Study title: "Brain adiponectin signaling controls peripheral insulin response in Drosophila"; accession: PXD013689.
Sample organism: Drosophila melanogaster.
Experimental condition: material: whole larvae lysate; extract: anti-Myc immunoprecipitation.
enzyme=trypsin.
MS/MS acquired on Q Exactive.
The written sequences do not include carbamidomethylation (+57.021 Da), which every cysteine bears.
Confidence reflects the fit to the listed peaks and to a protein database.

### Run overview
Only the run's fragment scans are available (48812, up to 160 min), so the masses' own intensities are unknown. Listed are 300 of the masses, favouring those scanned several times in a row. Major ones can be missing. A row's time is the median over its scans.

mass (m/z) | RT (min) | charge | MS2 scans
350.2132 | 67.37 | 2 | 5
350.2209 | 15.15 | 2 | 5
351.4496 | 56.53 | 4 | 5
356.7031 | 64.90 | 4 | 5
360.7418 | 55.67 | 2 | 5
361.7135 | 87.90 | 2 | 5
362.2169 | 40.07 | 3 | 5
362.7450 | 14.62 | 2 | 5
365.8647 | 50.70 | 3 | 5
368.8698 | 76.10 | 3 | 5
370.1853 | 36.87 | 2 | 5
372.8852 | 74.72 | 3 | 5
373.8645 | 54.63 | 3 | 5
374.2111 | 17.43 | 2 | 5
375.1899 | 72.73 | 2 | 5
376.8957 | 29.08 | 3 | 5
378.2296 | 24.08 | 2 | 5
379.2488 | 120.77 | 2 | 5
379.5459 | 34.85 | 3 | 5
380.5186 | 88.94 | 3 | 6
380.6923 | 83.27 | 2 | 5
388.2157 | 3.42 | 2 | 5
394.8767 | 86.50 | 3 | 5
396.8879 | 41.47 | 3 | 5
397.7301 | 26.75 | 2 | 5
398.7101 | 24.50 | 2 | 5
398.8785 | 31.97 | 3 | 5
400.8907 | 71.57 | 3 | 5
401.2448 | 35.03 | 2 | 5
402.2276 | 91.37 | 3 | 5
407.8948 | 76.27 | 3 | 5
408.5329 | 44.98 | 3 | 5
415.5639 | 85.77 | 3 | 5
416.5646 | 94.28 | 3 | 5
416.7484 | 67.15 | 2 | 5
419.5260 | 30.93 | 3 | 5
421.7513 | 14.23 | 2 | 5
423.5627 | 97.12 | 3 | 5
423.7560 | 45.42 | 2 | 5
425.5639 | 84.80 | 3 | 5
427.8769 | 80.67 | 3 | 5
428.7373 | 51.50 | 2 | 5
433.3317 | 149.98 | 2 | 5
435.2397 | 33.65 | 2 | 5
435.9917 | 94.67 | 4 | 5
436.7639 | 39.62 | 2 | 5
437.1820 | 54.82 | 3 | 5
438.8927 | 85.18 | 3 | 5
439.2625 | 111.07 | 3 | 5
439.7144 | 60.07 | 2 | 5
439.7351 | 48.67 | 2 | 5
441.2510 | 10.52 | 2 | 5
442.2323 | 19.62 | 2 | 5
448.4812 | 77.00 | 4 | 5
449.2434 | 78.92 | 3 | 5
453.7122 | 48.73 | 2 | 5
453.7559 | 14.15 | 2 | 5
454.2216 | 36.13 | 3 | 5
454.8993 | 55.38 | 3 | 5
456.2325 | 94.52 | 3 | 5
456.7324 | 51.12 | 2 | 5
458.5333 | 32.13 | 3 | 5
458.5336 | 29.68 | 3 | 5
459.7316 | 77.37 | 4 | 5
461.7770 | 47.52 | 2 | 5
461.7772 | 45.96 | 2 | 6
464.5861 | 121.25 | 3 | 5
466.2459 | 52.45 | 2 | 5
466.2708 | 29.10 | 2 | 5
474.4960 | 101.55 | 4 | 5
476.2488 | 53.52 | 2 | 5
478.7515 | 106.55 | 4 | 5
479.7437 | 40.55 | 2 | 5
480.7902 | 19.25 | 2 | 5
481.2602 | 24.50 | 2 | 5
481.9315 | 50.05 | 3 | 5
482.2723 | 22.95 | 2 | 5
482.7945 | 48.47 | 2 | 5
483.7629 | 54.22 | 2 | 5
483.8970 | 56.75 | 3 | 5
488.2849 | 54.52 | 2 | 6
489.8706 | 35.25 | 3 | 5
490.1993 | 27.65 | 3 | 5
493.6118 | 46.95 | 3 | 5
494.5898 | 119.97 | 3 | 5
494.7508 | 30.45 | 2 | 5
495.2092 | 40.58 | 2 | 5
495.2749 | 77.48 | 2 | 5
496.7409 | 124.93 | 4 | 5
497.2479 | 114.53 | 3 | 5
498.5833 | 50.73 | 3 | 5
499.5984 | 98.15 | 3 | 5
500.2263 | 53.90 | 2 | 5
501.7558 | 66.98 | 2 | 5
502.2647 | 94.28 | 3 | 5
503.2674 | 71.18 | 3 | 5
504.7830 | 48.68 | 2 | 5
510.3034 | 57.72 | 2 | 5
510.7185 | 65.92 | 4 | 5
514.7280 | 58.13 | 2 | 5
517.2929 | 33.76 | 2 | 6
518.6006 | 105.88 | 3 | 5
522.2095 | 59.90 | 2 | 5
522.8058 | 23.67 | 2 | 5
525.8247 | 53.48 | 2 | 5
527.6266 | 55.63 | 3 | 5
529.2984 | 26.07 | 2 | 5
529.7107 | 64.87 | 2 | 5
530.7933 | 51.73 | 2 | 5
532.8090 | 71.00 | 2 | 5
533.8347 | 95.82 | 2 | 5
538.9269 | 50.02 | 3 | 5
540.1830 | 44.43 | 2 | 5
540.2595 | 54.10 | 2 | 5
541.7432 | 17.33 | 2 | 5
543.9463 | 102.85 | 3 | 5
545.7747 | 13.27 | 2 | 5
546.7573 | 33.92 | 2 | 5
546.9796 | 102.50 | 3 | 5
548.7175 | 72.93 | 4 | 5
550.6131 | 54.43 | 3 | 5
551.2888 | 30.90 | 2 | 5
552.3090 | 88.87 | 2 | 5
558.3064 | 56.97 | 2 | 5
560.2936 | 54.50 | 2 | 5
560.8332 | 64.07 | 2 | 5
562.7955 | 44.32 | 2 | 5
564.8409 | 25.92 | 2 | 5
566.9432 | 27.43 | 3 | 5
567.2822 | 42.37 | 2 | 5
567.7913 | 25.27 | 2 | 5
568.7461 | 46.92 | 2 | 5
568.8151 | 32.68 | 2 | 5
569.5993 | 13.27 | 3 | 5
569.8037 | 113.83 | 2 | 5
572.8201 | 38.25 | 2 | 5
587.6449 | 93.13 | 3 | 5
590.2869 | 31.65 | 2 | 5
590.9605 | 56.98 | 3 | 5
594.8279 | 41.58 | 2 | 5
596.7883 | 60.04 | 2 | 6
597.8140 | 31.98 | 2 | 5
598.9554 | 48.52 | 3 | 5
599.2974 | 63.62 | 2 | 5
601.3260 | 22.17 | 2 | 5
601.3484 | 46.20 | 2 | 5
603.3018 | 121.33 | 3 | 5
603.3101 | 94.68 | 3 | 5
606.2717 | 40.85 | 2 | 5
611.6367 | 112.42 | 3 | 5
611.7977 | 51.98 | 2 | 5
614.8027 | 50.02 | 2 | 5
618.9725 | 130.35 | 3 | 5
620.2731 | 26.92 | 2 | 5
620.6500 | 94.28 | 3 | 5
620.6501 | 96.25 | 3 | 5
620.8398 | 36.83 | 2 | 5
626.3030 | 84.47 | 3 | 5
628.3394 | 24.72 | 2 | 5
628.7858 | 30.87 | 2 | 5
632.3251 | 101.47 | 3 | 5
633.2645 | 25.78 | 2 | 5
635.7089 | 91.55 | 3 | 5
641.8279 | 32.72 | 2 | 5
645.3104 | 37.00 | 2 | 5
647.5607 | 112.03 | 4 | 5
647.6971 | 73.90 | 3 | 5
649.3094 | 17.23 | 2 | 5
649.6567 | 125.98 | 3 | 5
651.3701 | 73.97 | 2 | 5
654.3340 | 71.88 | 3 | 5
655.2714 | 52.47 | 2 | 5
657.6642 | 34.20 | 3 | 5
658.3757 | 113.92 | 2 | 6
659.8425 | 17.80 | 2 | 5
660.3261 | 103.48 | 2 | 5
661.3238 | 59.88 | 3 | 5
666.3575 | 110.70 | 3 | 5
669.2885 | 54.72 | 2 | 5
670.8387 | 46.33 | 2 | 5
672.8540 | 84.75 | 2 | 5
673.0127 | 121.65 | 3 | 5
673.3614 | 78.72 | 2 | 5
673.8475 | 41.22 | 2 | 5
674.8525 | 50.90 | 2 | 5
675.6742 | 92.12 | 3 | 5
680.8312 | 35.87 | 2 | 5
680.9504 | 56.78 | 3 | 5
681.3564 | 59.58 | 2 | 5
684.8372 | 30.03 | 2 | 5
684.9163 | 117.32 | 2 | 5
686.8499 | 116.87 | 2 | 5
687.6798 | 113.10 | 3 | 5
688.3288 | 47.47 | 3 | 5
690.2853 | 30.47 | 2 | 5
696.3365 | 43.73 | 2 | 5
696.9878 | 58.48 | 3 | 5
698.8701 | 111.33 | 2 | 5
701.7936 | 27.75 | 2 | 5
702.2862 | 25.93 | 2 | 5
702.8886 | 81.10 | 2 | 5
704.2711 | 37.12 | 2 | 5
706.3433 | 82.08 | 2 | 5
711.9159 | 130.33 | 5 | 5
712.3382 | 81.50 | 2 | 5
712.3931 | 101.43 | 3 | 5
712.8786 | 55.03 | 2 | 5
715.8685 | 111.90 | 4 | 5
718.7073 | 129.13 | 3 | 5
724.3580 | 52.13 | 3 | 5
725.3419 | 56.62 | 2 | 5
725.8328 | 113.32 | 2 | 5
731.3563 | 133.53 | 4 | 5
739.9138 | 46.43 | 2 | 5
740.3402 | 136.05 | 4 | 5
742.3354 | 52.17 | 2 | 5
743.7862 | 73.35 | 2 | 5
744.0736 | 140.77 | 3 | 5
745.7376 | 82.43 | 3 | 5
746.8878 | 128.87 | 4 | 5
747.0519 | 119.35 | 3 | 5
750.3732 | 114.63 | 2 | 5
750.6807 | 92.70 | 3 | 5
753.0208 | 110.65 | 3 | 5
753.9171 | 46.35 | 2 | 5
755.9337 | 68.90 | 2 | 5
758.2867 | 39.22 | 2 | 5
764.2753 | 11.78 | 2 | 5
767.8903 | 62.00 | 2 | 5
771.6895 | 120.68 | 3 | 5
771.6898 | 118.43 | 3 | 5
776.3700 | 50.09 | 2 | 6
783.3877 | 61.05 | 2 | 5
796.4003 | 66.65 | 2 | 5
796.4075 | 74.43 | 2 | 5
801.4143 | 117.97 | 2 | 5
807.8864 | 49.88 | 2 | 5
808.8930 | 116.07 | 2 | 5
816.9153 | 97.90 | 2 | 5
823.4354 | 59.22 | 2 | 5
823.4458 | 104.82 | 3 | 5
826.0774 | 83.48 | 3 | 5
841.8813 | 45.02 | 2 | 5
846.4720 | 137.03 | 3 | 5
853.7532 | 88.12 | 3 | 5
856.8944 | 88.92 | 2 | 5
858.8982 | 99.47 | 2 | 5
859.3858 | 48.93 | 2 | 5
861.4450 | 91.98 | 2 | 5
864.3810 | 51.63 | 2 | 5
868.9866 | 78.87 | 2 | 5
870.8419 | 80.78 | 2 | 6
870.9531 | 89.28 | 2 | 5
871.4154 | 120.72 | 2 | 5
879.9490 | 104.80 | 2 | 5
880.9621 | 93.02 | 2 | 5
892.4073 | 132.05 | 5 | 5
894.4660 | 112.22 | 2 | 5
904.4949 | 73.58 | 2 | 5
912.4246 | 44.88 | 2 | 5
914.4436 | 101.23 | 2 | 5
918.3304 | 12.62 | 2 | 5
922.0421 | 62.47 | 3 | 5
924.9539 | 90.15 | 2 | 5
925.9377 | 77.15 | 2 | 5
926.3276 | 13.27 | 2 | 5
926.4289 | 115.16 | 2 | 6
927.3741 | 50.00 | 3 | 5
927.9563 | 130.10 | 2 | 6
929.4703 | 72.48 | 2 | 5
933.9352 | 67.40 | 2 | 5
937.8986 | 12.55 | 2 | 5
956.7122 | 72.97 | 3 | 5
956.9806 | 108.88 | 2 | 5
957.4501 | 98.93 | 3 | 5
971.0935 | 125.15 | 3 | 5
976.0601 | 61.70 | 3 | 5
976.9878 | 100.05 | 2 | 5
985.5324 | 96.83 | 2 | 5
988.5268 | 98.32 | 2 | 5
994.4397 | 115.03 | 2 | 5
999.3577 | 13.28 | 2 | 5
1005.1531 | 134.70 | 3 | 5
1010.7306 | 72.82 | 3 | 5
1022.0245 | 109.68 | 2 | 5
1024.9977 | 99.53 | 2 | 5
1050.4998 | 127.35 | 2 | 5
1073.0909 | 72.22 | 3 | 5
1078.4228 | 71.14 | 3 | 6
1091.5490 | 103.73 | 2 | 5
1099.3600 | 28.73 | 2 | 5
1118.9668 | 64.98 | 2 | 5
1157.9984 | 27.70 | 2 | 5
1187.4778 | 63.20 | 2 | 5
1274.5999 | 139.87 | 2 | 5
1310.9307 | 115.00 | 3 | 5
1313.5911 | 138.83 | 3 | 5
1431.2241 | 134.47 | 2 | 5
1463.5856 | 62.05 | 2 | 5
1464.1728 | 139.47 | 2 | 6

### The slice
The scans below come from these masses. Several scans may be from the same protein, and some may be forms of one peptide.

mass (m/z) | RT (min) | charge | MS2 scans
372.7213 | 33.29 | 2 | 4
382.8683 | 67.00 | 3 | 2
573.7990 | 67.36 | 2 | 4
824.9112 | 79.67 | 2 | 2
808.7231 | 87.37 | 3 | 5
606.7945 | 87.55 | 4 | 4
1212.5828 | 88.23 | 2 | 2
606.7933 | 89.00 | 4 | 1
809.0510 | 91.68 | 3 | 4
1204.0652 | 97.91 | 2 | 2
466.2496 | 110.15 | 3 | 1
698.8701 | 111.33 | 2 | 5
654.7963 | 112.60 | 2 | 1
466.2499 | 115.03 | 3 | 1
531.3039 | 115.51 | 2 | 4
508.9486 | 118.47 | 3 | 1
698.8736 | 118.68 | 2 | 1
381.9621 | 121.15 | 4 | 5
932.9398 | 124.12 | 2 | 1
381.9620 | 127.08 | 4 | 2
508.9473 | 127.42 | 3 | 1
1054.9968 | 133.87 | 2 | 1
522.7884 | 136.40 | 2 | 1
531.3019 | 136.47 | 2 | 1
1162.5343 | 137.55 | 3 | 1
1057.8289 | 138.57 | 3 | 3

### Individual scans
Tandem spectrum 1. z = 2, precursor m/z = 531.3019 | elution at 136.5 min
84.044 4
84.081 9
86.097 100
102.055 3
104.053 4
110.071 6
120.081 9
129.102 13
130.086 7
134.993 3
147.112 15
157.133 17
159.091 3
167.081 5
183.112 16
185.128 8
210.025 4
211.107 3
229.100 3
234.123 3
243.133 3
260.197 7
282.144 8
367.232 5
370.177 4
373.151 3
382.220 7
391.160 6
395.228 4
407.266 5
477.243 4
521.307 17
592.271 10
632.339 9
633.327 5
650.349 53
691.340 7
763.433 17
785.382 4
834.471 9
ID: QVALENFLK
Certainty: confident, 99%
From: Protein smoothened (smo, P91682)
Peak identities: imm L/I = 86.097 | y_5 = 650.349 | y_4 = 521.307 | y_6 = 763.433 | internal AL-CO = 157.133 | y_1 = 147.112 | y_1-H2O = 129.102 | y_5-H2O = 632.339 | imm K-NH3 = 84.081 | imm F = 120.081 | y_7 = 834.471 | b_3-NH3 = 282.144 | internal AL = 185.128 | y_1-NH3 = 130.086 | y_2 = 260.197 | y_6++ = 382.220 | internal ENF = 391.160 | y_5-NH3 = 633.327 | y_3 = 407.266 | b_4-NH3 = 395.228 | imm E-H2O = 84.044 | b_7-NH3 = 785.382 | internal LE = 243.133 | imm E = 102.055 | b_2-NH3 = 211.107 | internal ENF-H2O = 373.151

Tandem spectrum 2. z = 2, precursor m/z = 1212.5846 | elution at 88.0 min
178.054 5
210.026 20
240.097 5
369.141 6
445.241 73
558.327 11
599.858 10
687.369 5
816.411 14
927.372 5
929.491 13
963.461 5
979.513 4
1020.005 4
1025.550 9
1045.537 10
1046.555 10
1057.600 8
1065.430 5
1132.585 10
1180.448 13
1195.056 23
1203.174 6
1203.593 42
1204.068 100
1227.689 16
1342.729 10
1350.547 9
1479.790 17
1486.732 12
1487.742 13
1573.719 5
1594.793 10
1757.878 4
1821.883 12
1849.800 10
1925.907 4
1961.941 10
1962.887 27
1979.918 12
ID: QQEISEDDHDGIKIEELPNSK
Certainty: confident, 99%
From: Protein smoothened (smo, P91682)
Peak identities: parent-NH3++ = 1204.068 | y_4 = 445.241 | parent-H2O++ = 1203.593 | b_17-NH3 = 1962.887 | y_13 = 1479.790 | y_11 = 1227.689 | y_7 = 816.411 | b_10-NH3 = 1180.448 | y_8 = 929.491 | b_17 = 1979.918 | y_16-NH3 = 1821.883 | y_5 = 558.327 | b_16-NH3 = 1849.800 | b_17-H2O = 1961.941 | y_12 = 1342.729 | y_14 = 1594.793 | b_12-NH3 = 1350.547 | y_9 = 1057.600 | b_3-NH3 = 369.141 | y_6 = 687.369 | b_2-NH3 = 240.097 | y_17++ = 963.461 | b_9-NH3 = 1065.430 | b_8-H2O = 927.372 | y_17 = 1925.907 | y_18++ = 1020.005

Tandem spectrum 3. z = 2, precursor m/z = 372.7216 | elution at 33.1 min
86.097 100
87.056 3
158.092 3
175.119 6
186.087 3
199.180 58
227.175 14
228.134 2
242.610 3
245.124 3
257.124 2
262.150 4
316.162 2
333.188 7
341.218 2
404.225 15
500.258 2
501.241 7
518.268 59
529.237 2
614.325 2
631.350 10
ID: LLNAASR
Certainty: probable, 90%
Lower-ranked matches: LINAASR, unlikely, 10%
From: Protein smoothened (smo, P91682)
Peak identities, assuming the first: imm L/I = 86.097 | y_5 = 518.268 | a_2 = 199.180 | y_4 = 404.225 | b_2 = 227.175 | y_6 = 631.350 | y_3 = 333.188 | y_5-NH3 = 501.241 | y_1 = 175.119 | y_2 = 262.150 | y_1-NH3 = 158.092 | internal NA = 186.087 | y_2-NH3 = 245.124 | imm N = 87.056 | y_6-NH3 = 614.325 | b_3 = 341.218 | internal LN = 228.134 | y_3-NH3 = 316.162 | y_5-H2O = 500.258 | internal NAA = 257.124

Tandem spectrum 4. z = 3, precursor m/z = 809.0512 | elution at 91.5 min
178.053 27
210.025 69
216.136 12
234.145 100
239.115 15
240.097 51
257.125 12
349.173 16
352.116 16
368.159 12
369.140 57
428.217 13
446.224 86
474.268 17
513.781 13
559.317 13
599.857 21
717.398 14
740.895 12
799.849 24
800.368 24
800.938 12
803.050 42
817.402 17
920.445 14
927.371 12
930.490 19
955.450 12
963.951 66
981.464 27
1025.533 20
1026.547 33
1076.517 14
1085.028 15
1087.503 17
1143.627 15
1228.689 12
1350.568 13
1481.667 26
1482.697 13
Compared with scan 2, the neutral mass is about 0.98 Da heavier. Shifted by that mass: that scan's y_4 to 446.224, y_5 to 559.317, y_7 to 817.402, y_8 to 930.490, y_11 to 1228.689.
ID: QQEISEDDHDGIKIEELPN[+0.9840]SK
Certainty: confident, 99%
From: Protein smoothened (smo, P91682)
Peak identities: y_2 = 234.145 | y_4 = 446.224 | y_17++ = 963.951 | b_3-NH3 = 369.140 | b_2-NH3 = 240.097 | parent-H2O+++ = 803.050 | b_17-H2O++ = 981.464 | y_7-NH3 = 800.368 | y_8 = 930.490 | b_19-H2O++ = 1087.503 | y_7 = 817.402 | y_3 = 349.173 | y_19++ = 1085.028 | b_2-H2O = 239.115 | y_19-NH3++ = 1076.517 | y_16++ = 920.445 | y_4-H2O = 428.217 | y_5 = 559.317 | b_12-NH3 = 1350.568 | y_13++ = 740.895 | b_8-H2O = 927.371 | y_11 = 1228.689 | b_3-H2O = 368.159 | y_2-H2O = 216.136 | y_17-NH3++ = 955.450 | b_2 = 257.125

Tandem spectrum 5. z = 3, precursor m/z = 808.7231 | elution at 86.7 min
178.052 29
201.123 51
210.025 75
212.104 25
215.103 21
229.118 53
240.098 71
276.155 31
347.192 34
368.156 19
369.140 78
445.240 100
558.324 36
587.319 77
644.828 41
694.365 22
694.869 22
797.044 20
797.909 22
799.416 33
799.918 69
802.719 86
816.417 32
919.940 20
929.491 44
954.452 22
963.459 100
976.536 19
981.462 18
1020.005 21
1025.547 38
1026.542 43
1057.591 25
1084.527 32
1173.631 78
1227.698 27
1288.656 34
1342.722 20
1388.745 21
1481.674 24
The same neutral mass as scan 2, in a different charge state. Recurring here: scan 2's y_5, y_7, y_8, y_9, y_11, y_12, y_17++ and y_18++.
ID: QQEISEDDHDGIKIEELPNSK
Certainty: confident, 99%
From: Protein smoothened (smo, P91682)
Peak identities: y_17++ = 963.459 | y_4 = 445.240 | parent-H2O+++ = 802.719 | b_3-NH3 = 369.140 | b_2-NH3 = 240.098 | internal IS = 201.123 | y_8 = 929.491 | y_5 = 558.324 | y_19++ = 1084.527 | y_7 = 816.417 | y_11 = 1227.698 | y_9 = 1057.591 | internal PN = 212.104 | y_14++ = 797.909 | y_17-H2O++ = 954.452 | y_18++ = 1020.005 | y_16++ = 919.940 | y_12 = 1342.722 | b_3-H2O = 368.156 | b_17-H2O++ = 981.462

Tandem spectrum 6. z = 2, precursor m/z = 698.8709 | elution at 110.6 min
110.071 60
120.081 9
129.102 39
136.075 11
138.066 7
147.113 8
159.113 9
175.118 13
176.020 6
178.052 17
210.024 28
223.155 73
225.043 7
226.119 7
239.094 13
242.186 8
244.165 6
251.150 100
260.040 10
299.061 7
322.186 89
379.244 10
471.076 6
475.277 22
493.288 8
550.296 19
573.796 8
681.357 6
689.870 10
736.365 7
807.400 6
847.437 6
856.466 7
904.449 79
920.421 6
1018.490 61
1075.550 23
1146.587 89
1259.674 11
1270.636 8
ID: HLKNPAADLDFR
Certainty: confident, 99%
From: Protein smoothened (smo, P91682)
Peak identities: b_2 = 251.150 | y_2 = 322.186 | y_10 = 1146.587 | y_8 = 904.449 | a_2 = 223.155 | y_9 = 1018.490 | imm H = 110.071 | b_10 = 1075.550 | b_4-H2O = 475.277 | y_4 = 550.296 | y_1 = 175.118 | y_11 = 1259.674 | parent-H2O++ = 689.870 | b_3 = 379.244 | imm F = 120.081 | b_4 = 493.288 | internal LK = 242.186 | y_10++ = 573.796 | y_6 = 736.365 | b_8 = 847.437 | y_7 = 807.400

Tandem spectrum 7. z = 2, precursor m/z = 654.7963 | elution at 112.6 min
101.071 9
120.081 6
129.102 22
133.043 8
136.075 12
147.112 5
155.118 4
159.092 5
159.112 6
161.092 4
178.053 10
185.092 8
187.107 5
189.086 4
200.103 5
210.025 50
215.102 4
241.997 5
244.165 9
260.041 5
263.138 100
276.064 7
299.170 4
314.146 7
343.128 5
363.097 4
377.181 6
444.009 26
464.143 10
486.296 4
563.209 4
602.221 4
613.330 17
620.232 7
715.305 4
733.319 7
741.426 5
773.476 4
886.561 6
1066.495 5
ID: TSCDVGIQANPF
Certainty: confident, 99%
From: Protein smoothened (smo, P91682)
Peak identities: y_2 = 263.138 | b_4 = 464.143 | imm Q = 101.071 | imm C(cam) = 133.043 | b_7 = 733.319 | internal QAN = 314.146 | b_6 = 620.232 | imm F = 120.081 | y_3 = 377.181 | internal SCD = 363.097 | internal GIQ = 299.170 | b_5 = 563.209 | b_2 = 189.086 | b_6-H2O = 602.221 | a_2 = 161.092 | b_7-H2O = 715.305

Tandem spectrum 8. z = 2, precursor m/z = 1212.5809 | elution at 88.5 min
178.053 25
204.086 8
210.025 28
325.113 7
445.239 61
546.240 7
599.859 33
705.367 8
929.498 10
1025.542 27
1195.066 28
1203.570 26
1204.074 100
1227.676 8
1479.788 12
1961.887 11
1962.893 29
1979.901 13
Same neutral mass as scan 5, in a different charge state, but 2 min later. The peaks in common include scan 5's y_4, y_8 and y_11.
ID: QQEISEDDHDGIKIEELPNSK
Certainty: possible, 60%
From: Protein smoothened (smo, P91682), if the peptide is right
Peak identities: parent-NH3++ = 1204.074 | y_4 = 445.239 | b_17-NH3 = 1962.893 | parent-H2O++ = 1203.570 | b_17 = 1979.901 | y_13 = 1479.788 | b_17-H2O = 1961.887 | y_8 = 929.498 | y_11 = 1227.676

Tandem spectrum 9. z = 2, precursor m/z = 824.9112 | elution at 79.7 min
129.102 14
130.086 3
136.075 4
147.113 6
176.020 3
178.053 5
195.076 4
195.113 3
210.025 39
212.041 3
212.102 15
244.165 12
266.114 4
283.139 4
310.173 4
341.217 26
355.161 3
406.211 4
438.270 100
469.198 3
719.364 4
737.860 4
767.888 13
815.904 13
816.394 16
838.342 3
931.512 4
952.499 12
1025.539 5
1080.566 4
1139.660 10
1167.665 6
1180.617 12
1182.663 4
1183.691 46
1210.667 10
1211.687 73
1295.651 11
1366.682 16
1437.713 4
ID: NPAADLDFRKDCVK
Certainty: confident, 99%
From: Protein smoothened (smo, P91682)
Peak identities: y_11 = 1366.682 | parent-NH3++ = 816.394 | b_2 = 212.102 | y_1-H2O = 129.102 | y_13++ = 767.888 | parent-H2O++ = 815.904 | y_9 = 1180.617 | y_7 = 952.499 | y_10 = 1295.651 | y_1 = 147.113 | y_3 = 406.211 | b_3-NH3 = 266.114 | y_12++ = 719.364 | b_3 = 283.139 | b_2-NH3 = 195.076 | y_12 = 1437.713 | b_5 = 469.198 | y_1-NH3 = 130.086 | internal PAAD = 355.161

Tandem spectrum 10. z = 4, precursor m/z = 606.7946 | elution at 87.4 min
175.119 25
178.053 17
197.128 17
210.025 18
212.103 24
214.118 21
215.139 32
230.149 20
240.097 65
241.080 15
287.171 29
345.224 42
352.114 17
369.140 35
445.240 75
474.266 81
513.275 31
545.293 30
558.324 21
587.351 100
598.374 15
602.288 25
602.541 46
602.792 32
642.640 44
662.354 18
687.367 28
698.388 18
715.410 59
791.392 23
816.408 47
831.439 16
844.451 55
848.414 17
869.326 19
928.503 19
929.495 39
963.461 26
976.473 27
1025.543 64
Same neutral mass as scan 5, at another charge. The peaks in common include that scan's y_4, y_5, y_7, y_8 and y_17++.
ID: QQEISEDDHDGIKIEELPNSK
Certainty: probable, 90%
From: Protein smoothened (smo, P91682)
Peak identities: y_4 = 445.240 | b_2-NH3 = 240.097 | y_7 = 816.408 | parent-NH3++++ = 602.541 | y_17+++ = 642.640 | y_8 = 929.495 | b_3-NH3 = 369.140 | parent-NH3++++ iso1 = 602.792 | y_6 = 687.367 | y_17++ = 963.461 | parent-H2O++++ = 602.288 | y_5 = 558.324 | y_4-H2O++ = 214.118

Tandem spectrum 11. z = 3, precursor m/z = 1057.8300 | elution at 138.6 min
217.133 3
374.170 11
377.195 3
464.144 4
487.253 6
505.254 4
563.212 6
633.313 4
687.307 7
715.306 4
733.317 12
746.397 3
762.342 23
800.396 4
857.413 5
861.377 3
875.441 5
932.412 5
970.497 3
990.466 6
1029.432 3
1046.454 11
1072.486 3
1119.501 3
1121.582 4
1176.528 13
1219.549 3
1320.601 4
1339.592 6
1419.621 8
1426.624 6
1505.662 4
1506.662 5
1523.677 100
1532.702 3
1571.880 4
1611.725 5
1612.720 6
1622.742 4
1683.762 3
ID: TSCDVGIQANP[+15.9949]FELVPSYGEDELQQAMR selected as M+1
Certainty: probable, 90%
From: Protein smoothened (smo, P91682)
Peak identities: y_13 = 1523.677 | y_13++ = 762.342 | y_10 = 1176.528 | b_7 = 733.317 | b_10 = 1046.454 | y_12 = 1426.624 | b_5 = 563.212 | y_8 = 990.466 | y_11 = 1339.592 | y_13-NH3 = 1506.662 | b_9 = 932.412 | y_7 = 875.441 | y_5 = 633.313 | b_4 = 464.144 | b_7-H2O = 715.306 | y_14 = 1622.742 | y_4 = 505.254 | y_13-H2O = 1505.662 | b_10-NH3 = 1029.432 | y_6 = 746.397 | y_9 = 1119.501 | b_8 = 861.377 | y_3 = 377.195

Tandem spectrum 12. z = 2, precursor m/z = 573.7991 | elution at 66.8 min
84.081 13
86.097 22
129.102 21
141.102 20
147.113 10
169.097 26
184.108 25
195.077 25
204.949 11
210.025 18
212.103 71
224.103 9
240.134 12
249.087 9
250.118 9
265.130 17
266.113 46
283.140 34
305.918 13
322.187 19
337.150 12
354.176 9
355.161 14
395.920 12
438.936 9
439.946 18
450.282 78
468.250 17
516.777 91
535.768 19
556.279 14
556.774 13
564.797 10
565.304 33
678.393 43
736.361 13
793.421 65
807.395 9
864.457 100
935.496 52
Compared with scan 9, this peptide measures about 502.22 Da lighter. Shared peaks include scan 9's b_2, b_3 and y_1. Shifted by that mass: that scan's y_7 to 450.282 (y_3 here), y_9 to 678.393 (y_5 here), y_10 to 793.421 (y_6 here), y_11 to 864.457 (y_7 here), y_12 to 935.496 (y_8 here).
ID: NPAADLDFRK
Certainty: confident, 99%
From: Protein smoothened (smo, P91682)
Peak identities: y_7 = 864.457 | y_9++ = 516.777 | y_3 = 450.282 | b_2 = 212.103 | y_6 = 793.421 | y_8 = 935.496 | b_3-NH3 = 266.113 | y_5 = 678.393 | b_3 = 283.140 | y_4 = 565.304 | internal PA = 169.097 | a_2 = 184.108 | b_2-NH3 = 195.077 | imm L/I = 86.097 | y_1-H2O = 129.102 | internal PA-CO = 141.102 | y_8++ = 468.250 | b_3-H2O = 265.130 | internal PAAD = 355.161 | imm K-NH3 = 84.081 | internal PAA = 240.134 | b_4-NH3 = 337.150 | parent-H2O++ = 564.797 | y_1 = 147.113 | b_4 = 354.176

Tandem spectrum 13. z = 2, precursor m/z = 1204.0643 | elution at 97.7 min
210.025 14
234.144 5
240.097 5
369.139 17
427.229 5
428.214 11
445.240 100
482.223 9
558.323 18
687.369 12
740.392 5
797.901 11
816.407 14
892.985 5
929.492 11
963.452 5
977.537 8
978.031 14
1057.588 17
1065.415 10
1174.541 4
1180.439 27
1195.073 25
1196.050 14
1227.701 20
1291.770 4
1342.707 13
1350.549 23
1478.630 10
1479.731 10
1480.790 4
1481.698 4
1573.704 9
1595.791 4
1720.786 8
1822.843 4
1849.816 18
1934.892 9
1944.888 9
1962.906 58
Compared with scan 5, this peptide measures about 17.03 Da lighter. The peaks in common include that scan's y_5, y_7, y_8, y_9, y_11, y_12, y_14++ and y_17++.
ID: [-17.0265]-QQEISEDDHDGIKIEELPNSK
Certainty: confident, 99%
From: Protein smoothened (smo, P91682)
Peak identities: y_4 = 445.240 | b_17 = 1962.906 | b_10 = 1180.439 | parent-H2O++ = 1195.073 | b_12 = 1350.549 | y_11 = 1227.701 | y_5 = 558.323 | b_16 = 1849.816 | y_9 = 1057.588 | b_3 = 369.139 | y_7 = 816.407 | y_12 = 1342.707 | y_6 = 687.369 | y_8 = 929.492 | y_14++ = 797.901 | y_4-NH3 = 428.214 | b_13 = 1478.630 | b_9 = 1065.415 | a_17 = 1934.892 | b_4 = 482.223 | b_17-H2O = 1944.888 | b_14-H2O = 1573.704 | b_15 = 1720.786 | y_13++ = 740.392 | y_17++ = 963.452 | y_4-H2O = 427.229 | b_2 = 240.097 | y_2 = 234.144

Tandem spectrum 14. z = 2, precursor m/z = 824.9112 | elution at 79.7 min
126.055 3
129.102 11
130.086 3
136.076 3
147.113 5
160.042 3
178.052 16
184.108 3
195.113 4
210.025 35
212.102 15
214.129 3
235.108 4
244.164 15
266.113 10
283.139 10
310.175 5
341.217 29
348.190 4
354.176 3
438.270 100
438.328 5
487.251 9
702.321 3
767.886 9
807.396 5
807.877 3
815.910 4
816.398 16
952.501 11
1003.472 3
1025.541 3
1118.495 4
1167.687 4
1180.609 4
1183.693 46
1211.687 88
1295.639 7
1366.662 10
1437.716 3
Same precursor as scan 9 and at about the same time. Shared peaks include that scan's b_3, y_1, y_7, y_9, y_10, y_11, y_12 and y_13++.
ID: NPAADLDFRKDCVK
Certainty: confident, 99%
From: Protein smoothened (smo, P91682)
Peak identities: parent-NH3++ = 816.398 | b_2 = 212.102 | y_7 = 952.501 | y_1-H2O = 129.102 | b_3 = 283.139 | y_11 = 1366.662 | b_3-NH3 = 266.113 | y_13++ = 767.886 | y_10 = 1295.639 | y_1 = 147.113 | parent-H2O++ = 815.910 | y_9 = 1180.609 | a_2 = 184.108 | y_1-NH3 = 130.086 | y_12 = 1437.716 | b_4 = 354.176 | b_12++ = 702.321

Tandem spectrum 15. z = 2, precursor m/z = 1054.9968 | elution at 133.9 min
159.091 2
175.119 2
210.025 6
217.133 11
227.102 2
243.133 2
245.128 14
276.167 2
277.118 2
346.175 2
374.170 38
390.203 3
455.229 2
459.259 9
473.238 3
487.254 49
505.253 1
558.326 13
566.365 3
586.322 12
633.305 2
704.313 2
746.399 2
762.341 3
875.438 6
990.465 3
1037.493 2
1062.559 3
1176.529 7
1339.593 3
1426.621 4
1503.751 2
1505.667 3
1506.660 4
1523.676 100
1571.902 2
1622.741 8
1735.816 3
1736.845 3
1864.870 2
ID: PFELVPSYGEDELQQAMR
Certainty: confident, 99%
From: Protein smoothened (smo, P91682)
Peak identities: y_13 = 1523.676 | b_4 = 487.254 | b_3 = 374.170 | b_2 = 245.128 | a_5 = 558.326 | b_5 = 586.322 | a_2 = 217.133 | a_4 = 459.259 | y_14 = 1622.741 | y_10 = 1176.529 | y_7 = 875.438 | y_13-NH3 = 1506.660 | y_12 = 1426.621 | y_13-H2O = 1505.667 | y_15 = 1735.816 | y_11 = 1339.593 | internal FEL = 390.203 | y_8 = 990.465 | y_13++ = 762.341 | internal EL = 243.133 | y_1 = 175.119 | y_6 = 746.399 | internal FE = 277.118 | y_16 = 1864.870 | a_3 = 346.175 | y_4 = 505.253

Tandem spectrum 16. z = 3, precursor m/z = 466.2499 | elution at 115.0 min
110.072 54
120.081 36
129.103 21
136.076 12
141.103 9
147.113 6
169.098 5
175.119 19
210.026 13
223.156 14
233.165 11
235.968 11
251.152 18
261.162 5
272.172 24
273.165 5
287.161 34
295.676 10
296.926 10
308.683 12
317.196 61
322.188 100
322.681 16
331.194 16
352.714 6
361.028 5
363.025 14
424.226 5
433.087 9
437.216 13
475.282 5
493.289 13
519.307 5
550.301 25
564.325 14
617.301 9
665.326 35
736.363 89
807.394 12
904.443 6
Same neutral mass as scan 6, at another charge, but 4 min later. Shared peaks include scan 6's b_2, b_4, y_1, y_2, y_4 and y_6.
ID: HLKNPAADLDFR
Certainty: confident, 99%
From: Protein smoothened (smo, P91682)
Peak identities: y_2 = 322.188 | y_6 = 736.363 | imm H = 110.072 | imm F = 120.081 | y_5 = 665.326 | b_5-NH3++ = 287.161 | y_4 = 550.301 | y_1 = 175.119 | b_2 = 251.152 | b_6-NH3++ = 322.681 | b_6++ = 331.194 | a_2 = 223.156 | y_3 = 437.216 | b_4 = 493.289 | b_5++ = 295.676 | internal PA-CO = 141.103 | b_8++ = 424.226 | b_4-H2O = 475.282 | internal PA = 169.098

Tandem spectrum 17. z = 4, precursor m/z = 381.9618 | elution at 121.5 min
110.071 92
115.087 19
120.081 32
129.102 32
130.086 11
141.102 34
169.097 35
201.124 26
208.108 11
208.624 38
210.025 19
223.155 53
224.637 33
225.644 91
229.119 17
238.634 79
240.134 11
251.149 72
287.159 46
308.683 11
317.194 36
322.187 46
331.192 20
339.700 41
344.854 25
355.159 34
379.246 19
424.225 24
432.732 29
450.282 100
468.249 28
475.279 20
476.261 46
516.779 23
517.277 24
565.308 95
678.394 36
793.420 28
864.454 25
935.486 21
Relative to scan 16, this peptide measures about 128.09 Da heavier. Recurring here: scan 16's b_2, b_6++ and b_8++. Shifted by that mass: that scan's y_2 to 450.282 (y_3 here), y_3 to 565.308 (y_4 here), y_4 to 678.394 (y_5 here), y_5 to 793.420 (y_6 here), y_6 to 864.454 (y_7 here).
ID: HLKNPAADLDFRK
Certainty: confident, 99%
From: Protein smoothened (smo, P91682)
Peak identities: y_3 = 450.282 | y_4 = 565.308 | imm H = 110.071 | y_3++ = 225.644 | b_4-NH3++ = 238.634 | b_2 = 251.149 | a_2 = 223.155 | b_4-NH3 = 476.261 | b_6-H2O++ = 322.187 | b_5-NH3++ = 287.159 | y_5++ = 339.700 | y_5 = 678.394 | internal PA = 169.097 | internal PAAD = 355.159 | internal PA-CO = 141.102 | imm F = 120.081 | y_1-H2O = 129.102 | y_7++ = 432.732 | y_6 = 793.420 | y_8++ = 468.249 | internal DL-CO = 201.124 | y_7 = 864.454 | y_9+++ = 344.854 | b_8++ = 424.225 | y_9++ iso1 = 517.277 | y_9++ = 516.779 | y_8 = 935.486 | b_6++ = 331.192 | b_4-H2O = 475.279 | b_3 = 379.246 | internal DL = 229.119 | internal PAA = 240.134 | y_1-NH3 = 130.086

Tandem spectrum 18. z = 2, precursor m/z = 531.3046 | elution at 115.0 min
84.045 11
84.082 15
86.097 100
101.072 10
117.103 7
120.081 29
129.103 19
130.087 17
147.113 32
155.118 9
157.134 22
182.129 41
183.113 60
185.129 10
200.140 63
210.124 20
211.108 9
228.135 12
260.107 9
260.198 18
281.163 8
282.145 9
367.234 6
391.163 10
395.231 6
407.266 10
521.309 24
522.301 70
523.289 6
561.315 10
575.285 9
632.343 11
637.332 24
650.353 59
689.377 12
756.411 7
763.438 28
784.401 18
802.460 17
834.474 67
The same precursor as scan 1, but 21 min earlier. Recurring here: scan 1's y_1, y_2, y_3, y_4, y_5, y_6 and y_7.
ID: QVALENFLK
Certainty: confident, 99%
From: Protein smoothened (smo, P91682)
Peak identities: imm L/I = 86.097 | parent-H2O++ = 522.301 | y_7 = 834.474 | a_2 = 200.140 | y_5 = 650.353 | y_1 = 147.113 | imm F = 120.081 | y_6 = 763.438 | y_4 = 521.309 | b_6-H2O = 637.332 | internal AL-CO = 157.134 | b_2-H2O = 210.124 | y_1-H2O = 129.103 | b_7-H2O = 784.401 | y_2 = 260.198 | y_1-NH3 = 130.087 | imm K-NH3 = 84.082 | b_2 = 228.135 | imm E-H2O = 84.045 | y_5-H2O = 632.343 | y_3 = 407.266 | internal ENF = 391.163 | a_1 = 101.072 | internal AL = 185.129 | b_2-NH3 = 211.108 | b_3-NH3 = 282.145 | b_3-H2O = 281.163 | b_5-H2O = 523.289 | b_4-NH3 = 395.231

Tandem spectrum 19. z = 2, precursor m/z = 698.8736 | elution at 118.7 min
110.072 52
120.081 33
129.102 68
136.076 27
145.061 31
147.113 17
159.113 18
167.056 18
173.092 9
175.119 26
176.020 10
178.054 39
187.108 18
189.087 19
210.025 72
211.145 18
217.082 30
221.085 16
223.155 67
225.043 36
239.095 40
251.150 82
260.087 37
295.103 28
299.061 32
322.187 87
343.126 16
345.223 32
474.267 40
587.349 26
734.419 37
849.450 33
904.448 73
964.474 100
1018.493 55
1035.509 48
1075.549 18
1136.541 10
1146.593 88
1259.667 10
The same neutral mass as scan 16, in a different charge state, but 4 min later. Recurring here: that scan's b_2, y_1 and y_2.
ID: HLKNPAADLDFR
Certainty: confident, 99%
From: Protein smoothened (smo, P91682)
Peak identities: y_10 = 1146.593 | y_2 = 322.187 | b_2 = 251.150 | y_8 = 904.448 | a_2 = 223.155 | y_9 = 1018.493 | imm H = 110.072 | imm F = 120.081 | y_1 = 175.119 | b_10 = 1075.549 | y_11 = 1259.667
Probable co-eluting peptide: SGDTADDFIEGLR/2 at m/z 698.32, with b_2 = 145.061 | b_3 = 260.087 | y_3 = 345.223 | y_4 = 474.267 | y_5 = 587.349 | y_6 = 734.419 | y_7 = 849.450 | y_8 = 964.474 | y_9 = 1035.509

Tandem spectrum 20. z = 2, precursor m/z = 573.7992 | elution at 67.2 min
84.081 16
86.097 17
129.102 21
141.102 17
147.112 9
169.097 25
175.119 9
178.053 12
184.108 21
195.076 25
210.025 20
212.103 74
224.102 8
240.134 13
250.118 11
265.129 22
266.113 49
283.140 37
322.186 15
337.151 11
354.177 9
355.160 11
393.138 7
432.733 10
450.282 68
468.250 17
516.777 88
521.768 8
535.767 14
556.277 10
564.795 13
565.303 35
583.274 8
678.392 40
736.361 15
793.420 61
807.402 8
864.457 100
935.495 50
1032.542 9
Same precursor as scan 12 and at about the same time. The peaks in common include scan 12's y_3, y_4, y_5, y_6, y_7, y_8, y_8++ and y_9++.
ID: NPAADLDFRK
Certainty: confident, 99%
From: Protein smoothened (smo, P91682)
Peak identities: y_7 = 864.457 | y_9++ = 516.777 | b_2 = 212.103 | y_3 = 450.282 | y_6 = 793.420 | y_8 = 935.495 | b_3-NH3 = 266.113 | y_5 = 678.392 | b_3 = 283.140 | y_4 = 565.303 | internal PA = 169.097 | b_2-NH3 = 195.076 | b_3-H2O = 265.129 | y_1-H2O = 129.102 | a_2 = 184.108 | imm L/I = 86.097 | y_8++ = 468.250 | internal PA-CO = 141.102 | imm K-NH3 = 84.081 | parent-H2O++ = 564.795 | internal PAA = 240.134 | internal PAAD = 355.160 | b_4-NH3 = 337.151 | y_7++ = 432.733 | y_9 = 1032.542 | b_4 = 354.177 | y_1 = 147.112 | internal PAADLD = 583.274

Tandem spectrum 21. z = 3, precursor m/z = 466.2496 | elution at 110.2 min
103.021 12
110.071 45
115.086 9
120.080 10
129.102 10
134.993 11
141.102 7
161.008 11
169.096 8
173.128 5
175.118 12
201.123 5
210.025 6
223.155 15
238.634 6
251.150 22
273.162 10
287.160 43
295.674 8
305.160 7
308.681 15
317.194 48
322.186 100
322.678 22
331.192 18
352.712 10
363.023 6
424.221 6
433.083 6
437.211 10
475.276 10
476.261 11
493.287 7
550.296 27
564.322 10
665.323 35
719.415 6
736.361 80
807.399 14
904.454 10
The same neutral mass as scan 6, at another charge and at about the same time. Shared peaks include that scan's b_2, b_4, y_1, y_2, y_4, y_6, y_7 and y_8.
ID: HLKNPAADLDFR
Certainty: confident, 99%
From: Protein smoothened (smo, P91682)
Peak identities: y_2 = 322.186 | y_6 = 736.361 | imm H = 110.071 | b_5-NH3++ = 287.160 | y_5 = 665.323 | y_4 = 550.296 | b_2 = 251.150 | b_6-NH3++ = 322.678 | b_6++ = 331.192 | a_2 = 223.155 | y_7 = 807.399 | y_1 = 175.118 | b_4-NH3 = 476.261 | imm F = 120.080 | y_3 = 437.211 | b_4-H2O = 475.276 | y_8 = 904.454 | internal PA = 169.096 | b_5++ = 295.674 | b_4 = 493.287 | y_2-NH3 = 305.160 | internal PA-CO = 141.102 | b_8++ = 424.221 | b_4-NH3++ = 238.634

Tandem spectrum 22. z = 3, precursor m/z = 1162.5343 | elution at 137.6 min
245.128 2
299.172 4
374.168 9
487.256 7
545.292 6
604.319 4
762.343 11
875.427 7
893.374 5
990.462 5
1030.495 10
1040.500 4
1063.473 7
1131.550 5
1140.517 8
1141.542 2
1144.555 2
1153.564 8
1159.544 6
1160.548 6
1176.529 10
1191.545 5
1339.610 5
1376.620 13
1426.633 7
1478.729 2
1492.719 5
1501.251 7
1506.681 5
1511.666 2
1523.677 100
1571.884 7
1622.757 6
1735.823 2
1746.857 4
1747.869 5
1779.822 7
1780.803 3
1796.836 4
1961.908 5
ID: N[+0.9840]SKTSCDVGIQANPFELVPSYGEDELQQAMR selected as M+1
Certainty: probable, 90%
From: Protein smoothened (smo, P91682)
Peak identities: y_13 = 1523.677 | b_13 = 1376.620 | y_13++ = 762.343 | y_10 = 1176.529 | internal PFE = 374.168 | y_7 = 875.427 | b_10 = 1063.473 | internal PFEL = 487.256 | y_12 = 1426.633 | y_14 = 1622.757 | b_11 = 1191.545 | b_18 = 1961.908 | y_8 = 990.462 | y_11 = 1339.610 | y_13-NH3 = 1506.681 | b_8 = 893.374 | internal GIQ = 299.172 | y_15 = 1735.823 | internal PF = 245.128

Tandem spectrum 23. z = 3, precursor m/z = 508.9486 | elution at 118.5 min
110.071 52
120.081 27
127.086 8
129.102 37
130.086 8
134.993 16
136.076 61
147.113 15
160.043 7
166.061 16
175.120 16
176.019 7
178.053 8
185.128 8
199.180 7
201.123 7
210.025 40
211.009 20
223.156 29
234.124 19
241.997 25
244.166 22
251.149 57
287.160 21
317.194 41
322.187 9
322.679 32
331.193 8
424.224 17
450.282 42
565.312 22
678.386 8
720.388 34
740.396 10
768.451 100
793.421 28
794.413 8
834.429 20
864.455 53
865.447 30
Same neutral mass as scan 17, in a different charge state, but 3 min earlier. Recurring here: scan 17's b_2, b_6++, b_8++, y_3, y_4, y_5, y_6 and y_7.
ID: HLKNPAADLDFRK
Certainty: confident, 99%
From: Protein smoothened (smo, P91682)
Peak identities: b_2 = 251.149 | y_7 = 864.455 | imm H = 110.071 | y_3 = 450.282 | y_1-H2O = 129.102 | b_6-NH3++ = 322.679 | a_2 = 223.156 | y_6 = 793.421 | imm F = 120.081 | y_4 = 565.312 | b_5-NH3++ = 287.160 | b_8++ = 424.224 | y_1 = 147.113 | b_6-H2O++ = 322.187 | b_6++ = 331.193 | y_1-NH3 = 130.086 | y_5 = 678.386

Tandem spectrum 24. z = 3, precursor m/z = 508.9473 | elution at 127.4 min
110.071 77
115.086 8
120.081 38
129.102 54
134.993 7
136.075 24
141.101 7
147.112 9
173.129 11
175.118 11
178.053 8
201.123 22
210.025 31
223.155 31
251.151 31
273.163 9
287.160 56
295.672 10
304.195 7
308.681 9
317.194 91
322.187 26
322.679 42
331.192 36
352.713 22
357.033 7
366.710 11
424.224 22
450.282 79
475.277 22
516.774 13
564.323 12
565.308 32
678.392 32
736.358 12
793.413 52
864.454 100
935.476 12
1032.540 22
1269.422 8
Same neutral mass as scan 17, in a different charge state, but 6 min later. Recurring here: scan 17's b_6++, b_8++, y_3, y_4, y_5, y_6, y_7 and y_9++.
ID: HLKNPAADLDFRK
Certainty: confident, 99%
From: Protein smoothened (smo, P91682)
Peak identities: y_7 = 864.454 | y_3 = 450.282 | imm H = 110.071 | b_5-NH3++ = 287.160 | y_1-H2O = 129.102 | y_6 = 793.413 | b_6-NH3++ = 322.679 | imm F = 120.081 | b_6++ = 331.192 | y_4 = 565.308 | y_5 = 678.392 | a_2 = 223.155 | b_2 = 251.151 | b_6-H2O++ = 322.187 | b_8++ = 424.224 | b_4-H2O = 475.277 | y_9 = 1032.540 | y_9++ = 516.774 | b_7++ = 366.710 | b_5++ = 295.672 | y_1 = 147.112

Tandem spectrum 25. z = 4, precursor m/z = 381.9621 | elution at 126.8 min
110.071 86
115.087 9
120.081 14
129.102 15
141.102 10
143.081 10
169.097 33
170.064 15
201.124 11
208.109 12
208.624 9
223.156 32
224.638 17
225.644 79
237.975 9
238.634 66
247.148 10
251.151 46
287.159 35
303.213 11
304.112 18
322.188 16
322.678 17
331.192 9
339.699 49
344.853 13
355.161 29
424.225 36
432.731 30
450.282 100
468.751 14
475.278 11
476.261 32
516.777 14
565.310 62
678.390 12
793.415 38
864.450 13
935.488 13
The same neutral mass as scan 24, in a different charge state. Recurring here: that scan's b_6++, b_8++, y_3, y_4, y_5, y_6, y_7 and y_9++.
ID: HLKNPAADLDFRK
Certainty: confident, 99%
From: Protein smoothened (smo, P91682)
Peak identities: y_3 = 450.282 | imm H = 110.071 | y_3++ = 225.644 | b_4-NH3++ = 238.634 | y_4 = 565.310 | y_5++ = 339.699 | b_2 = 251.151 | y_6 = 793.415 | b_8++ = 424.225 | b_5-NH3++ = 287.159 | internal PA = 169.097 | b_4-NH3 = 476.261 | a_2 = 223.156 | y_7++ = 432.731 | internal PAAD = 355.161 | b_6-NH3++ = 322.678 | b_6-H2O++ = 322.188 | y_1-H2O = 129.102 | imm F = 120.081 | y_9++ = 516.777 | y_7 = 864.450 | y_9+++ = 344.853 | y_8 = 935.488 | y_5 = 678.390 | y_2 = 303.213 | b_4-H2O = 475.278 | internal PA-CO = 141.102 | b_4++ = 247.148 | internal AA = 143.081 | internal AA-CO = 115.087 | b_6++ = 331.192

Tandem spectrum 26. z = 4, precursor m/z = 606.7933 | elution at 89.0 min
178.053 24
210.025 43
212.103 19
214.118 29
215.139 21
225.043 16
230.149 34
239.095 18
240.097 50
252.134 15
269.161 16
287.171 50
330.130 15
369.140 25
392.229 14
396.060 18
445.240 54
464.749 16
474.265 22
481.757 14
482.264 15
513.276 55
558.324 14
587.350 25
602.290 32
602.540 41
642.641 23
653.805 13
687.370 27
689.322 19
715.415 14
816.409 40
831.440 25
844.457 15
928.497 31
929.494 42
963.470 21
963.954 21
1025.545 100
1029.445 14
The same neutral mass as scan 5, at another charge, but 2 min later. Recurring here: scan 5's y_4, y_5, y_7 and y_8.
ID: QQEISEDDHDGIKIEELPNSK
Certainty: probable, 90%
From: Protein smoothened (smo, P91682)
Peak identities: y_4 = 445.240 | b_2-NH3 = 240.097 | y_8 = 929.494 | parent-NH3++++ = 602.540 | y_7 = 816.409 | parent-H2O++++ = 602.290 | y_4-H2O++ = 214.118 | y_6 = 687.370 | b_3-NH3 = 369.140 | y_17+++ = 642.641 | y_5 = 558.324

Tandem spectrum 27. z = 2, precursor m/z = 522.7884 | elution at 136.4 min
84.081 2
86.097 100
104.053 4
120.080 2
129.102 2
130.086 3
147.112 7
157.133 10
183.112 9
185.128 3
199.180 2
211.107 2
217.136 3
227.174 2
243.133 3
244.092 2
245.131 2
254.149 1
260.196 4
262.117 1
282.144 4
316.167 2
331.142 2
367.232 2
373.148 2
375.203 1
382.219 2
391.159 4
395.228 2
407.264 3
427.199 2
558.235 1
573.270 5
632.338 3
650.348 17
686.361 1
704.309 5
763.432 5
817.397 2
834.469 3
Against scan 1, the neutral mass is about 17.03 Da lighter. Recurring here: that scan's y_1, y_2, y_3, y_5, y_6, y_6++ and y_7.
ID: [-17.0265]-QVALENFLK
Certainty: confident, 99%
From: Protein smoothened (smo, P91682)
Peak identities: imm L/I = 86.097 | y_5 = 650.348 | internal AL-CO = 157.133 | a_2 = 183.112 | y_1 = 147.112 | y_6 = 763.432 | y_2 = 260.196 | internal ENF = 391.159 | b_3 = 282.144 | internal AL = 185.128 | y_5-H2O = 632.338 | y_1-NH3 = 130.086 | internal LE = 243.133 | y_7 = 834.469 | y_3 = 407.264 | internal EN = 244.092 | a_4 = 367.232 | y_1-H2O = 129.102 | imm F = 120.080 | imm K-NH3 = 84.081 | y_6++ = 382.219 | b_2 = 211.107 | internal ENF-H2O = 373.148 | b_4 = 395.228 | a_3 = 254.149 | internal NF = 262.117 | internal NFL = 375.203

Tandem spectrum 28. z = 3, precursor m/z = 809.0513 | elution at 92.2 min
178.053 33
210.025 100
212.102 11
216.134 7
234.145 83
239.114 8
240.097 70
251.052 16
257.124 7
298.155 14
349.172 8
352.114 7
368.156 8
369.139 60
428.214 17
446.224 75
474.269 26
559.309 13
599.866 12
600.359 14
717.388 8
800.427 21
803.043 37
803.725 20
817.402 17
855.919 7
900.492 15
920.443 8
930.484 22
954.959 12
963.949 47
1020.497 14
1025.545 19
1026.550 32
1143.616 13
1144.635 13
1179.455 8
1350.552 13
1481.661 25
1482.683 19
The same precursor as scan 4. Recurring here: scan 4's y_2, y_3, y_4, y_5, y_7, y_8, y_16++ and y_17++.
ID: QQEISEDDHDGIKIEELPN[+0.9840]SK
Certainty: confident, 99%
From: Protein smoothened (smo, P91682)
Peak identities: y_2 = 234.145 | y_4 = 446.224 | b_2-NH3 = 240.097 | b_3-NH3 = 369.139 | y_17++ = 963.949 | parent-H2O+++ = 803.043 | y_8 = 930.484 | y_7 = 817.402 | y_4-H2O = 428.214 | y_18++ = 1020.497 | y_5 = 559.309 | b_12-NH3 = 1350.552 | y_17-H2O++ = 954.959 | y_16++ = 920.443 | b_3-H2O = 368.156 | b_2-H2O = 239.114 | b_10-H2O = 1179.455 | y_3 = 349.172 | y_2-H2O = 216.134 | b_2 = 257.124 | y_15++ = 855.919

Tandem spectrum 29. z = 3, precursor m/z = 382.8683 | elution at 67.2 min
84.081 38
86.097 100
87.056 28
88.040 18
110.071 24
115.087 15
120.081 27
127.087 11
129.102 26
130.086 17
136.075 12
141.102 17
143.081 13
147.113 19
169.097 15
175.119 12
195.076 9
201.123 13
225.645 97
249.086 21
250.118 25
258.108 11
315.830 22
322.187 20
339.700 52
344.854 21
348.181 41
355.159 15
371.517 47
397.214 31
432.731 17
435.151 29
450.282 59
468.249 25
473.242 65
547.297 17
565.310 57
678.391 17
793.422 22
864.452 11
Same neutral mass as scan 12, in a different charge state and at about the same time. Recurring here: scan 12's y_1, y_3, y_4, y_5, y_6, y_7 and y_8++.
ID: NPAADLDFRK
Certainty: confident, 99%
From: Protein smoothened (smo, P91682)
Peak identities: imm L/I = 86.097 | y_3++ = 225.645 | y_3 = 450.282 | y_4 = 565.310 | y_5++ = 339.700 | imm K-NH3 = 84.081 | y_6++ = 397.214 | a_1 = 87.056 | imm F = 120.081 | y_1-H2O = 129.102 | y_8++ = 468.249 | y_6 = 793.422 | y_9+++ = 344.854 | y_1 = 147.113 | imm D = 88.040 | internal PA-CO = 141.102 | y_7++ = 432.731 | y_4-H2O = 547.297 | y_5 = 678.391 | y_1-NH3 = 130.086 | internal AA-CO = 115.087 | internal PA = 169.097 | internal PAAD = 355.159 | internal AA = 143.081 | y_7 = 864.452 | internal AAD = 258.108 | b_2-NH3 = 195.076

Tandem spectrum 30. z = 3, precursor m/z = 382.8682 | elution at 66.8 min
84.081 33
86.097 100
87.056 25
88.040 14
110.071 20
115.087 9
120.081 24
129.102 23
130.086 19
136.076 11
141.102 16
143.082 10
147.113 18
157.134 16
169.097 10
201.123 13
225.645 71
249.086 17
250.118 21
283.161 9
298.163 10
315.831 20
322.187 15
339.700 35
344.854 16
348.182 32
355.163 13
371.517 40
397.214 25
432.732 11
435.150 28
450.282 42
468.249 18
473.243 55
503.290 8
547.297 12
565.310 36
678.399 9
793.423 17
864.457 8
Same precursor as scan 29 and at about the same time. Shared peaks include scan 29's y_5, y_5++, y_6, y_6++, y_7, y_7++, y_8++ and y_9+++.
ID: NPAADLDFRK
Certainty: confident, 99%
From: Protein smoothened (smo, P91682)
Peak identities: imm L/I = 86.097 | y_3++ = 225.645 | y_3 = 450.282 | y_4 = 565.310 | y_5++ = 339.700 | imm K-NH3 = 84.081 | y_6++ = 397.214 | a_1 = 87.056 | imm F = 120.081 | y_1-H2O = 129.102 | y_1-NH3 = 130.086 | y_1 = 147.113 | y_8++ = 468.249 | y_6 = 793.423 | y_9+++ = 344.854 | internal PA-CO = 141.102 | imm D = 88.040 | internal PAAD = 355.163 | y_4-H2O = 547.297 | y_7++ = 432.732 | internal PA = 169.097 | internal AA = 143.082 | y_4++ = 283.161 | internal AA-CO = 115.087 | y_5 = 678.399 | y_7 = 864.457

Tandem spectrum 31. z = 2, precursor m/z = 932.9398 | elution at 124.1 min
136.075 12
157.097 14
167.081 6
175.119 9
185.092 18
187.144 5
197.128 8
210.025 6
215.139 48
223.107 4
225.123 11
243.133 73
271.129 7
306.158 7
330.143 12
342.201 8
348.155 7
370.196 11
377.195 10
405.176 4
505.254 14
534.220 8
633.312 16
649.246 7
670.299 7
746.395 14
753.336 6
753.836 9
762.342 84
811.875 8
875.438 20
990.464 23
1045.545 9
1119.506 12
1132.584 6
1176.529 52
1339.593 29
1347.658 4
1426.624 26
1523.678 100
Against scan 15, the neutral mass is about 244.11 Da lighter. Shared peaks include scan 15's y_6, y_7, y_8, y_10, y_11, y_12, y_13 and y_13++. Moved by the same mass: that scan's b_4 to 243.133 (b_2 here), b_5 to 342.201 (b_3 here).
ID: ELVPSYGEDELQQAMR
Certainty: confident, 99%
From: Protein smoothened (smo, P91682)
Peak identities: y_13 = 1523.678 | y_13++ = 762.342 | b_2 = 243.133 | y_10 = 1176.529 | a_2 = 215.139 | y_11 = 1339.593 | y_12 = 1426.624 | y_8 = 990.464 | y_7 = 875.438 | internal PS = 185.092 | y_5 = 633.312 | y_4 = 505.254 | y_6 = 746.395 | internal PS-CO = 157.097 | imm Y = 136.075 | internal PSY-H2O = 330.143 | b_2-H2O = 225.123 | y_3 = 377.195 | y_13-H2O++ iso1 = 753.836 | y_1 = 175.119 | internal VP = 197.128 | b_3 = 342.201 | internal PSYGE = 534.220 | y_14++ = 811.875 | y_2 = 306.158 | internal PSYGED = 649.246 | internal PSY = 348.155 | y_11++ = 670.299 | y_13-H2O++ = 753.336 | internal PS-H2O = 167.081 | internal PSYG = 405.176

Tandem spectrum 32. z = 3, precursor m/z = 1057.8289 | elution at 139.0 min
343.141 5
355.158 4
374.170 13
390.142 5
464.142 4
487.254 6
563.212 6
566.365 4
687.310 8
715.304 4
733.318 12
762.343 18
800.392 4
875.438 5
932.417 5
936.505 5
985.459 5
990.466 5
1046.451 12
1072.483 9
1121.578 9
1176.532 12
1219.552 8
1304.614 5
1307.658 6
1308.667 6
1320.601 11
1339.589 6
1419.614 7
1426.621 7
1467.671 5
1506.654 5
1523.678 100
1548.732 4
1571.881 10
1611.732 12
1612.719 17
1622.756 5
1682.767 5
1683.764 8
ID: TSCDVGIQANP[+15.9949]FELVPSYGEDELQQAMR selected as M+1
Certainty: likely, 65%
From: Protein smoothened (smo, P91682), if the peptide is right
Peak identities: y_13 = 1523.678 | y_13++ = 762.343 | y_10 = 1176.532 | b_7 = 733.318 | b_10 = 1046.451 | y_21++ = 1219.552 | y_12 = 1426.621 | y_11 = 1339.589 | b_5 = 563.212 | y_14 = 1622.756 | y_7 = 875.438 | y_13-NH3 = 1506.654 | y_8 = 990.466 | y_23++ = 1304.614 | b_9 = 932.417 | b_4 = 464.142 | b_7-H2O = 715.304

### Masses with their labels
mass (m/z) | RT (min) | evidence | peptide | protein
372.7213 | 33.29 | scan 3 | LLNAASR | smo
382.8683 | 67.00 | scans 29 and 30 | NPAADLDFRK | smo
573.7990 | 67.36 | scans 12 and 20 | NPAADLDFRK | smo
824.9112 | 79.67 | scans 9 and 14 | NPAADLDFRKDCVK | smo
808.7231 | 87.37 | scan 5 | QQEISEDDHDGIKIEELPNSK | smo
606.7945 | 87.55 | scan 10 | QQEISEDDHDGIKIEELPNSK | smo
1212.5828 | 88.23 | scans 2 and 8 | QQEISEDDHDGIKIEELPNSK | smo
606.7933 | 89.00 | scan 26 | QQEISEDDHDGIKIEELPNSK | smo
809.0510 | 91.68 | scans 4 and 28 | QQEISEDDHDGIKIEELPN[+0.9840]SK | smo
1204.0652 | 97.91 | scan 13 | [-17.0265]-QQEISEDDHDGIKIEELPNSK | smo
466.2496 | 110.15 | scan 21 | HLKNPAADLDFR | smo
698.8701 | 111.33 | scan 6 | HLKNPAADLDFR | smo
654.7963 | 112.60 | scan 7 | TSCDVGIQANPF | smo
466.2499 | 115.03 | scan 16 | HLKNPAADLDFR | smo
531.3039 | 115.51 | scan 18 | QVALENFLK | smo
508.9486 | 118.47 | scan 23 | HLKNPAADLDFRK | smo
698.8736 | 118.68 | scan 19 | HLKNPAADLDFR | smo
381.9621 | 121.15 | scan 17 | HLKNPAADLDFRK | smo
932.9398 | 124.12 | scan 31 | ELVPSYGEDELQQAMR | smo
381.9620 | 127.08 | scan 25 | HLKNPAADLDFRK | smo
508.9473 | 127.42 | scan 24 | HLKNPAADLDFRK | smo
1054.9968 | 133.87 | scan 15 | PFELVPSYGEDELQQAMR | smo
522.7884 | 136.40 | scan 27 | [-17.0265]-QVALENFLK | smo
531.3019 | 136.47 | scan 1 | QVALENFLK | smo
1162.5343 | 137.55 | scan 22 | N[+0.9840]SKTSCDVGIQANPFELVPSYGEDELQQAMR selected as M+1 | smo
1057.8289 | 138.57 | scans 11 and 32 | TSCDVGIQANP[+15.9949]FELVPSYGEDELQQAMR selected as M+1 | smo

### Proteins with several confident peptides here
- Scans 1, 2, 3, 4, 5, 6, 7, 9, 10, 11, 12, 13, 14, 15, 16, 17, 18, 19, 20, 21, 22, 23, 24, 25, 26, 27, 28, 29, 30 and 31: 12 peptides of Protein smoothened (smo, P91682). These scans cover residues 839-868, 897-913 and 953-990 of its 1036 residues. Scans 8 and 32 may belong here too.